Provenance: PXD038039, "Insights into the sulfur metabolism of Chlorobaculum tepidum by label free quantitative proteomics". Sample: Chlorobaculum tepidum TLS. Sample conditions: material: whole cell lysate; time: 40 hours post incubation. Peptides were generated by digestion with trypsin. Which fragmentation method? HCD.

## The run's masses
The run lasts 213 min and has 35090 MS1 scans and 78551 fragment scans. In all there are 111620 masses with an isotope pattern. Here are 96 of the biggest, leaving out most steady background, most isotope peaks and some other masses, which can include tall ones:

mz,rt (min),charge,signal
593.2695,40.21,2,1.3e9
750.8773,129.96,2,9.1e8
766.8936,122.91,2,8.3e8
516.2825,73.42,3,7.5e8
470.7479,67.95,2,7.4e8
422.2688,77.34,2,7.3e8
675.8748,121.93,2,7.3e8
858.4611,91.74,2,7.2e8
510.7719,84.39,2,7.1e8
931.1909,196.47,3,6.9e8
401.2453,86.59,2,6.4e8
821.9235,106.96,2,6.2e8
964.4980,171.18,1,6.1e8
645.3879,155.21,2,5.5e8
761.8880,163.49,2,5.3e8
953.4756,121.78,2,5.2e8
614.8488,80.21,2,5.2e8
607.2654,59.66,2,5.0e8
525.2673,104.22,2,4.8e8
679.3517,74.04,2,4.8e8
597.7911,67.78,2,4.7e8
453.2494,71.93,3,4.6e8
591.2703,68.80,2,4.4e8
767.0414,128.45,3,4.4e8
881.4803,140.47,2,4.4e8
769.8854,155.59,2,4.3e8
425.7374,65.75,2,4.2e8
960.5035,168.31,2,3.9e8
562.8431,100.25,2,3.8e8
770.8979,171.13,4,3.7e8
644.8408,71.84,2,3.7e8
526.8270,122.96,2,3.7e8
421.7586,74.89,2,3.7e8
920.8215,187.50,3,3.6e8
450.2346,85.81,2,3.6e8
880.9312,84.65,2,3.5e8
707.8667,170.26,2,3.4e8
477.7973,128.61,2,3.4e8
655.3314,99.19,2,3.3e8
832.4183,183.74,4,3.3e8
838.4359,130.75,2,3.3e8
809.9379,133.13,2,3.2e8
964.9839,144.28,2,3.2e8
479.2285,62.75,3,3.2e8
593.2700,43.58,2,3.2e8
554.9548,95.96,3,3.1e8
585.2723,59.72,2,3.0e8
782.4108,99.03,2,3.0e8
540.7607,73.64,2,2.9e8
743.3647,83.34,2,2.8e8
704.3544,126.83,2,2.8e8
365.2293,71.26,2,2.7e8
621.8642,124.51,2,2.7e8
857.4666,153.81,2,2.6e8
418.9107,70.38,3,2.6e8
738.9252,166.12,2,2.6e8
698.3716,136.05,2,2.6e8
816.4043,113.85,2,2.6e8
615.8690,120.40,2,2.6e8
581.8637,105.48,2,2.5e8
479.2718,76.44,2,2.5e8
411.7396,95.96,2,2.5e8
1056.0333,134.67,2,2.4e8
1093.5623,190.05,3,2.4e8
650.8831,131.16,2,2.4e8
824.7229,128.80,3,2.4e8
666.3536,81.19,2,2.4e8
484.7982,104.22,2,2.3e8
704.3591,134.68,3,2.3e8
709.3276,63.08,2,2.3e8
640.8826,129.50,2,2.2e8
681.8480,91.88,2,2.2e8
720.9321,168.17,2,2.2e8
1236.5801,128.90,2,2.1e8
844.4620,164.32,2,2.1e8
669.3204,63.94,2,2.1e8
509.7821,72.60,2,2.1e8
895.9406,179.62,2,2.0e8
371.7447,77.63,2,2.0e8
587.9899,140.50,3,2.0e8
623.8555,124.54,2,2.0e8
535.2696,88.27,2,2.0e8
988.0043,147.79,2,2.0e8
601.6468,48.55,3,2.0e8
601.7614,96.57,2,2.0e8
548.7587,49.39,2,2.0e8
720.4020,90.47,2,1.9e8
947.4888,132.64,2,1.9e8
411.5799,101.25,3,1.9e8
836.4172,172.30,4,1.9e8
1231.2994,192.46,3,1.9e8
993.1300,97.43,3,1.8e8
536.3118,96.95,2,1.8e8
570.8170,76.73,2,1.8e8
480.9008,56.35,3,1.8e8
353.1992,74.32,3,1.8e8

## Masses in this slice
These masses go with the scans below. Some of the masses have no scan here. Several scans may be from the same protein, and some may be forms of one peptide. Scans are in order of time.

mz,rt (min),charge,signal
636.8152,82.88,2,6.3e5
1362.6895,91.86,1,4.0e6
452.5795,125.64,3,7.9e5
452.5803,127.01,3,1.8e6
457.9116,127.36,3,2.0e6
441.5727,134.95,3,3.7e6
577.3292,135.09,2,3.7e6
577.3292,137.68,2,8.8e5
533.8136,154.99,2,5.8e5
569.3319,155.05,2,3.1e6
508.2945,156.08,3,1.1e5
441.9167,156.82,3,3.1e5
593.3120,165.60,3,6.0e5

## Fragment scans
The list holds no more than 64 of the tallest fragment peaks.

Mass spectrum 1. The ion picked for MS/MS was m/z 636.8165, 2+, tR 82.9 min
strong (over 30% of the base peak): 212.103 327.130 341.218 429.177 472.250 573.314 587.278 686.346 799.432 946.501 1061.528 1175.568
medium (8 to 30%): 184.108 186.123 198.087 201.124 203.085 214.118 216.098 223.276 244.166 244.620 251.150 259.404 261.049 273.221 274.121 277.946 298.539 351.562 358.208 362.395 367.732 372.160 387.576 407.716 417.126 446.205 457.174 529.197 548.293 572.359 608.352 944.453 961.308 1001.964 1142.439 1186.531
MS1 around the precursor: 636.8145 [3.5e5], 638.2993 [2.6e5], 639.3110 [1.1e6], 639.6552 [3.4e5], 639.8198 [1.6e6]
Ranking:
  PNDFLVDNGGPK (near certain, 99%)
From: Hemagglutinin-related protein (CT0068, Q8KGA0)
Ions assigned: 184.108 is a2; 212.103 is b2; 244.166 is y2; 327.130 is b3; 358.208 is y4; 457.174 is b4-NH3; 472.250 is y5; 587.278 is b5; 686.346 is b6; 799.432 is y8; 946.501 is y9; 1061.528 is y10; 1175.568 is y11

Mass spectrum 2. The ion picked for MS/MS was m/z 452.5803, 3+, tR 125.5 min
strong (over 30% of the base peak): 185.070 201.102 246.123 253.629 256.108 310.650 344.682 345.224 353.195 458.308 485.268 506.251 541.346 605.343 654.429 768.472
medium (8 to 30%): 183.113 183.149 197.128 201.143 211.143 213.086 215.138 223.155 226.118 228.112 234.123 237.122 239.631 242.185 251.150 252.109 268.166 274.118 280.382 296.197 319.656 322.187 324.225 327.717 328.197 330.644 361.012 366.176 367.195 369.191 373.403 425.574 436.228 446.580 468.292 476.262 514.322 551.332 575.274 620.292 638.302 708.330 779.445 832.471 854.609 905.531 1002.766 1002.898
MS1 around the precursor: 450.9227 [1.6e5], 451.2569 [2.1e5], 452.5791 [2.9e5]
Ranking:
  W(+15.99)AIHNIM(+15.99)LGLR (likely, 75%)
From: Hemagglutinin-related protein (CT0068, Q8KGA0), if the peptide is right
Ions assigned: 246.123 is a2; 253.629 is b4-H2O++; 256.108 is b2-H2O; 274.118 is b2; 310.650 is b5-H2O++; 319.656 is b5++; 322.187 is int AIH; 328.197 is y3-NH3; 345.224 is y3; 367.195 is b6-H2O++; 369.191 is b3-H2O; 436.228 is int AIHN; 446.580 is prec-H2O+++; 458.308 is y4; 485.268 is y8++; 541.346 is y5-CH4SO; 605.343 is y5; 620.292 is b5-H2O; 638.302 is b5; 654.429 is y6-CH4SO; 768.472 is y7-CH4SO; 832.471 is y7; 905.531 is y8-CH4SO

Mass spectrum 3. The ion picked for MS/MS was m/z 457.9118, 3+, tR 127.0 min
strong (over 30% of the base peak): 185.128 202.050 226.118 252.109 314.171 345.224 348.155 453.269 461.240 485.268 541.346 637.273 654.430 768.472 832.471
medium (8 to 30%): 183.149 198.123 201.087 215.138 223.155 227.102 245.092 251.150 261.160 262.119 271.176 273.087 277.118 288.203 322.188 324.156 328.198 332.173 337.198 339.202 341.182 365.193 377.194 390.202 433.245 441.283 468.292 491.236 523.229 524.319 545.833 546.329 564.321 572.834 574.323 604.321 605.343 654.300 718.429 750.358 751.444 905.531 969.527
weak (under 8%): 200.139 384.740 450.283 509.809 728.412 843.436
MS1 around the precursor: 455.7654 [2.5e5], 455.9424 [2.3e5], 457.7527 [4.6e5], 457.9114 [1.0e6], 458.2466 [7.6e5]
Ranking:
  W(+31.99)AIHNIM(+15.99)LGLR (very likely, 90%)
From: Hemagglutinin-related protein (CT0068, Q8KGA0)
Ions assigned: 262.119 is a2; 271.176 is y2-NH3; 288.203 is y2; 322.188 is int AIH; 328.198 is y3-NH3; 345.224 is y3; 365.193 is int IHN; 441.283 is y4-NH3; 453.269 is y8-CH4SO++; 485.268 is y8++; 541.346 is y5-CH4SO; 605.343 is y5; 637.273 is b5-NH3; 654.300 is b5; 654.430 is y6-CH4SO; 718.429 is y6; 750.358 is b6-NH3; 768.472 is y7-CH4SO; 832.471 is y7; 905.531 is y8-CH4SO; 969.527 is y8

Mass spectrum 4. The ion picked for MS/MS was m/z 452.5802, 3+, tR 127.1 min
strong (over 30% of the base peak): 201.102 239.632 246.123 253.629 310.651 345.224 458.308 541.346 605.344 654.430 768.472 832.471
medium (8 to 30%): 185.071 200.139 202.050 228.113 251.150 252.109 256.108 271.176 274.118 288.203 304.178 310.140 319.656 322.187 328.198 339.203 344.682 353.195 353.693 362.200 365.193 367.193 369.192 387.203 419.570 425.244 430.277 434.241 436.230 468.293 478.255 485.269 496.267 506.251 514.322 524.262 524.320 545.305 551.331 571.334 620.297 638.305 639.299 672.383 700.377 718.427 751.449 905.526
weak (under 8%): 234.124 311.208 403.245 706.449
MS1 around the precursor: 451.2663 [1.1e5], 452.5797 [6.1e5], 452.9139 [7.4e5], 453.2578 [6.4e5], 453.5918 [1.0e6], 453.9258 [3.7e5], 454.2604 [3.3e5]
Relative to scan 3, this peptide measures about 15.99 Da lighter. Recurring here: that scan's y2, y3, y5, y6, y7 and y8++. Moved by the same mass: that scan's b5 to 638.305.
Ranking:
  W(+15.99)AIHNIM(+15.99)LGLR (likely, 75%)
From: Hemagglutinin-related protein (CT0068, Q8KGA0), if the peptide is right
Ions assigned: 246.123 is a2; 251.150 is int IH; 252.109 is int HN; 253.629 is b4-H2O++; 256.108 is b2-H2O; 271.176 is y2-NH3; 274.118 is b2; 288.203 is y2; 310.651 is b5-H2O++; 319.656 is b5++; 322.187 is int AIH; 328.198 is y3-NH3; 345.224 is y3; 365.193 is int IHN; 367.193 is b6-H2O++; 369.192 is b3-H2O; 387.203 is b3; 436.230 is int AIHN; 458.308 is y4; 485.269 is y8++; 496.267 is a4; 524.262 is b4; 541.346 is y5-CH4SO; 605.344 is y5; 620.297 is b5-H2O; 638.305 is b5; 654.430 is y6-CH4SO; 718.427 is y6; 768.472 is y7-CH4SO; 832.471 is y7; 905.526 is y8-CH4SO

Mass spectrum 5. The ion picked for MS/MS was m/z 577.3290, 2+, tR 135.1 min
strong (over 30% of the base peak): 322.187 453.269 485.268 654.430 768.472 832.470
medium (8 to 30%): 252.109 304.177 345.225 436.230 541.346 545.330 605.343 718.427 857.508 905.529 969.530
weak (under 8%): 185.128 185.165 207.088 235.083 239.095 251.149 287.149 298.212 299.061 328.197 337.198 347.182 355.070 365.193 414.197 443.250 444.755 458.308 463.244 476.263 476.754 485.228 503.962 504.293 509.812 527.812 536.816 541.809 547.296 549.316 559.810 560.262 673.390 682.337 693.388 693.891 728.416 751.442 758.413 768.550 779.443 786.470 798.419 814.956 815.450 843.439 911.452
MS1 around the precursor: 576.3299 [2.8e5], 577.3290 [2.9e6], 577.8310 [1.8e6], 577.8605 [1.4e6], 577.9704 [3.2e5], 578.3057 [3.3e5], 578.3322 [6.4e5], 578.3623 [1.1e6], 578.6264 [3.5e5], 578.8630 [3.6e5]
Relative to scan 3, this peptide measures about 218.07 Da lighter. The peaks in common include scan 3's y3, y5, y6, y7, y8 and y8++. Moved by the same mass: that scan's b5 to 436.230 (b4 here).
Ranking:
  AIHNIM(+15.99)LGLR (near certain, 99%)
From: Hemagglutinin-related protein (CT0068, Q8KGA0)
Ions assigned: 185.128 is b2; 304.177 is b3-H2O; 322.187 is b3; 328.197 is y3-NH3; 345.225 is y3; 365.193 is int IHN; 436.230 is b4; 453.269 is y8-CH4SO++; 458.308 is y4; 476.754 is y8-NH3++; 485.268 is y8++; 509.812 is y9-CH4SO++; 541.346 is y5-CH4SO; 541.809 is y9++; 545.330 is prec-CH4SO++; 549.316 is b5; 605.343 is y5; 654.430 is y6-CH4SO; 718.427 is y6; 768.472 is y7-CH4SO; 815.450 is y7-NH3; 832.470 is y7; 905.529 is y8-CH4SO; 969.530 is y8

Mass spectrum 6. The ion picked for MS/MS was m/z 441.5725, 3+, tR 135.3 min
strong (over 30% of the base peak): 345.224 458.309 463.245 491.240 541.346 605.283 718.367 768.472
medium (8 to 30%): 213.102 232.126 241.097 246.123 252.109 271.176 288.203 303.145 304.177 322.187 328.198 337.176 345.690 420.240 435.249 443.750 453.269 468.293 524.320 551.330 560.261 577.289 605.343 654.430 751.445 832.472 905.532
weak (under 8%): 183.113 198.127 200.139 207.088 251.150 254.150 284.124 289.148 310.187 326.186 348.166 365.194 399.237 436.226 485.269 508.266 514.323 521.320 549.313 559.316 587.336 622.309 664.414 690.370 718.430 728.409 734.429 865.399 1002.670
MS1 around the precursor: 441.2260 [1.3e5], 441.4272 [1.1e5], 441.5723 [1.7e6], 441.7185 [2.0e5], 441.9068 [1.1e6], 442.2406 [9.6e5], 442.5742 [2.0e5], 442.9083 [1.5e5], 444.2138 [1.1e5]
Ranking: unidentified

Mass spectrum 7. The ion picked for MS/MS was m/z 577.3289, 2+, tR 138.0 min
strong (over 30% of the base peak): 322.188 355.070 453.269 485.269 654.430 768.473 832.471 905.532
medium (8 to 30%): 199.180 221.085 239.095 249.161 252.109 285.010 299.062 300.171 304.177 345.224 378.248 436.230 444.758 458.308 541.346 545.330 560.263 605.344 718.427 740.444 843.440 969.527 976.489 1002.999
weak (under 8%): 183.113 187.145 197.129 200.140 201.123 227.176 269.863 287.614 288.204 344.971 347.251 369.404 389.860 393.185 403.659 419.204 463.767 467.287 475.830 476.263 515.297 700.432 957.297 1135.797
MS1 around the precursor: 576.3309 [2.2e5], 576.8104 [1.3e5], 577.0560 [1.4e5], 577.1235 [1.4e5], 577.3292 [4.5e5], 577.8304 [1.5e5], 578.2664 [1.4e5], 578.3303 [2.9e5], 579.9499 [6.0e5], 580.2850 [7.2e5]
The same precursor as scan 5, but 3 min later. Recurring here: that scan's b4, y3, y4, y5, y6, y7, y8 and y8++.
Ranking:
  AIHNIM(+15.99)LGLR (near certain, 99%)
From: Hemagglutinin-related protein (CT0068, Q8KGA0)
Ions assigned: 288.204 is y2; 304.177 is b3-H2O; 322.188 is b3; 345.224 is y3; 419.204 is b4-NH3; 436.230 is b4; 453.269 is y8-CH4SO++; 458.308 is y4; 485.269 is y8++; 541.346 is y5-CH4SO; 545.330 is prec-CH4SO++; 605.344 is y5; 654.430 is y6-CH4SO; 718.427 is y6; 768.473 is y7-CH4SO; 832.471 is y7; 905.532 is y8-CH4SO; 969.527 is y8

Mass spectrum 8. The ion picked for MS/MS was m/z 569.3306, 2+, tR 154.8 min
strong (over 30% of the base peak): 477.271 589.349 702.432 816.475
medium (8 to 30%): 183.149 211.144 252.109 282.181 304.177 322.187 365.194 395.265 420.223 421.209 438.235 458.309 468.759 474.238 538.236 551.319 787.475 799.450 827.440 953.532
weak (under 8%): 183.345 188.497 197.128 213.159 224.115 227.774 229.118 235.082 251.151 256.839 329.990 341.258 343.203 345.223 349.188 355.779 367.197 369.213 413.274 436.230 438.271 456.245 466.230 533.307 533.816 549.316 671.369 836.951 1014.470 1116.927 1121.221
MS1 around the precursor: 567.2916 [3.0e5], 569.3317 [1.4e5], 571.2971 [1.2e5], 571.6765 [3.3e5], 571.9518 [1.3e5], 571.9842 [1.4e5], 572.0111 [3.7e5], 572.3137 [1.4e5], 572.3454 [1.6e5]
Against scan 7, the neutral mass is about 16.00 Da lighter. Recurring here: scan 7's b3, b4, y3 and y4. Moved by the same mass, divided by the ion's charge: scan 7's y5 to 589.349, y6 to 702.432, y7 to 816.475, y8 to 953.532, y8++ to 477.271.
Ranking:
  AIHNIMLGLR (near certain, 99%)
From: Hemagglutinin-related protein (CT0068, Q8KGA0)
Ions assigned: 224.115 is int HN-CO; 251.151 is int IH; 252.109 is int HN; 304.177 is b3-H2O; 322.187 is b3; 343.203 is y6-NH3++; 345.223 is y3; 365.194 is int IHN; 436.230 is b4; 458.309 is y4; 468.759 is y8-NH3++; 477.271 is y8++; 533.816 is y9++; 549.316 is b5; 589.349 is y5; 702.432 is y6; 799.450 is y7-NH3; 816.475 is y7; 953.532 is y8

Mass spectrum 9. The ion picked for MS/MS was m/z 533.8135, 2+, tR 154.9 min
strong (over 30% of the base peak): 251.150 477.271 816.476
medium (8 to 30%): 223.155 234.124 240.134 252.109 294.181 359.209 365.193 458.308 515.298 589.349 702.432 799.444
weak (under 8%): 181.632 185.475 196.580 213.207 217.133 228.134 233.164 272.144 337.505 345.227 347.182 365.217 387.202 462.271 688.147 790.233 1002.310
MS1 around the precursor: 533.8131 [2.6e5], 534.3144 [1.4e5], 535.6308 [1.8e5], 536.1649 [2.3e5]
Against scan 8, the neutral mass is about 71.03 Da lighter. Shared peaks include scan 8's y3, y4, y5, y6, y7 and y8++. Moved by the same mass: that scan's b3 to 251.150 (b2 here), b4 to 365.193 (b3 here).
Ranking:
  IHNIMLGLR (near certain, 99%)
From: Hemagglutinin-related protein (CT0068, Q8KGA0)
Ions assigned: 223.155 is a2; 228.134 is int NI; 251.150 is b2; 252.109 is int HN; 345.227 is y3; 347.182 is b3-H2O; 365.193 is b3; 458.308 is y4; 477.271 is y8++; 589.349 is y5; 702.432 is y6; 799.444 is y7-NH3; 816.476 is y7

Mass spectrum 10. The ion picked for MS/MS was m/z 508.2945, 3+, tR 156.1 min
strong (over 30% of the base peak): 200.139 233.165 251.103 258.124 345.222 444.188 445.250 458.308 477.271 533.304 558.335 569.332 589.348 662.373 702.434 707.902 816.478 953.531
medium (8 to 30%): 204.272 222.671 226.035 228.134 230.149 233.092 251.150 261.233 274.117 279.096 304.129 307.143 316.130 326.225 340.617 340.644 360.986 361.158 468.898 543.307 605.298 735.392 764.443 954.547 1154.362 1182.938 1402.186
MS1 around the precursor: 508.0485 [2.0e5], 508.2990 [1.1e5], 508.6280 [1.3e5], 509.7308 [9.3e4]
Against scan 8, the neutral mass is about 385.22 Da heavier. Shared peaks include that scan's y3, y4, y5, y6, y7, y8 and y8++.
Ranking:
  AKWAIHNIMLGLR (near certain, 99%)
From: Hemagglutinin-related protein (CT0068, Q8KGA0)
Ions assigned: 200.139 is b2; 345.222 is y3; 458.308 is y4; 477.271 is y8++; 569.332 is y10++; 589.348 is y5; 662.373 is y11++; 702.434 is y6; 816.478 is y7; 953.531 is y8

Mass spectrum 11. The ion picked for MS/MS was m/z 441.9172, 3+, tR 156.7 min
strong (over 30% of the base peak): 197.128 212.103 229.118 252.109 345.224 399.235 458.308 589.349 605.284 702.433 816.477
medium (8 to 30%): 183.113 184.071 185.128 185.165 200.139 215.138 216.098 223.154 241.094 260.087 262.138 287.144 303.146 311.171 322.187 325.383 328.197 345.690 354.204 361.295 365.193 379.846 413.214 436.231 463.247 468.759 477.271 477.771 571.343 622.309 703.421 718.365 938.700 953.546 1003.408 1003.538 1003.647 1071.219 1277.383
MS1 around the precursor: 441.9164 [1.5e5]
Against scan 8, this peptide measures about 186.08 Da heavier. The peaks in common include that scan's y3, y4, y5, y6, y7 and y8++. Shifted by that mass: scan 8's b4 to 622.309 (b5 here).
Ranking:
  WAIHNIMLGLR (near certain, 99%)
From: Hemagglutinin-related protein (CT0068, Q8KGA0)
Ions assigned: 185.128 is int AI; 252.109 is int HN; 303.146 is b5-NH3++; 322.187 is int AIH; 328.197 is y3-NH3; 345.224 is y3; 365.193 is int IHN; 436.231 is int AIHN; 458.308 is y4; 468.759 is y8-NH3++; 477.271 is y8++; 477.771 is y8++ M+1; 589.349 is y5; 605.284 is b5-NH3; 622.309 is b5; 702.433 is y6; 718.365 is b6-NH3; 816.477 is y7

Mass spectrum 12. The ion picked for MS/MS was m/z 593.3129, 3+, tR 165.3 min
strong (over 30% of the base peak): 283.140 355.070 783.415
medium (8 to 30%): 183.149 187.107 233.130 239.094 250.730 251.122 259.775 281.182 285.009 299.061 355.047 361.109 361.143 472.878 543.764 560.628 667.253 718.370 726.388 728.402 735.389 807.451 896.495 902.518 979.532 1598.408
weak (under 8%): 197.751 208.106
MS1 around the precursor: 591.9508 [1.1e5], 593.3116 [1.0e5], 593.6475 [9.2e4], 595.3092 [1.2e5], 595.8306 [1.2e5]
Ranking:
  WAIHNIM(+15.99)LGLRYQF (very likely, 90%)
From: Hemagglutinin-related protein (CT0068, Q8KGA0)
Ions assigned: 718.370 is b6-NH3; 726.388 is y5; 735.389 is b6; 783.415 is y6; 896.495 is y7; 979.532 is y8-CH4SO

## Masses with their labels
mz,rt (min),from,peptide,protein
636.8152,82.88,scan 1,PNDFLVDNGGPK,Hemagglutinin-related protein (Q8KGA0)
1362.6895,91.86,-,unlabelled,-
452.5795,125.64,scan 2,W(+15.99)AIHNIM(+15.99)LGLR (uncertain),"Hemagglutinin-related protein (Q8KGA0), if the peptide is right"
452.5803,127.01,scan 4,W(+15.99)AIHNIM(+15.99)LGLR (uncertain),"Hemagglutinin-related protein (Q8KGA0), if the peptide is right"
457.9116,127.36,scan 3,W(+31.99)AIHNIM(+15.99)LGLR,Hemagglutinin-related protein (Q8KGA0)
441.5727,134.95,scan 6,unlabelled,-
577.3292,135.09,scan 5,AIHNIM(+15.99)LGLR,Hemagglutinin-related protein (Q8KGA0)
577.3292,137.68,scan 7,AIHNIM(+15.99)LGLR,Hemagglutinin-related protein (Q8KGA0)
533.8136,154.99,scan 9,IHNIMLGLR,Hemagglutinin-related protein (Q8KGA0)
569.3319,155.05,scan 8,AIHNIMLGLR,Hemagglutinin-related protein (Q8KGA0)
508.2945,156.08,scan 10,AKWAIHNIMLGLR,Hemagglutinin-related protein (Q8KGA0)
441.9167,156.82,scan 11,WAIHNIMLGLR,Hemagglutinin-related protein (Q8KGA0)
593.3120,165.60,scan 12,WAIHNIM(+15.99)LGLRYQF,Hemagglutinin-related protein (Q8KGA0)

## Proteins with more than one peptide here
- Scans 1, 3, 5, 7, 8, 9, 10, 11 and 12: 6 peptides of Hemagglutinin-related protein (CT0068, Q8KGA0). These scans cover residues 182-209 of its 209 residues. Scans 2 and 4 may belong here too.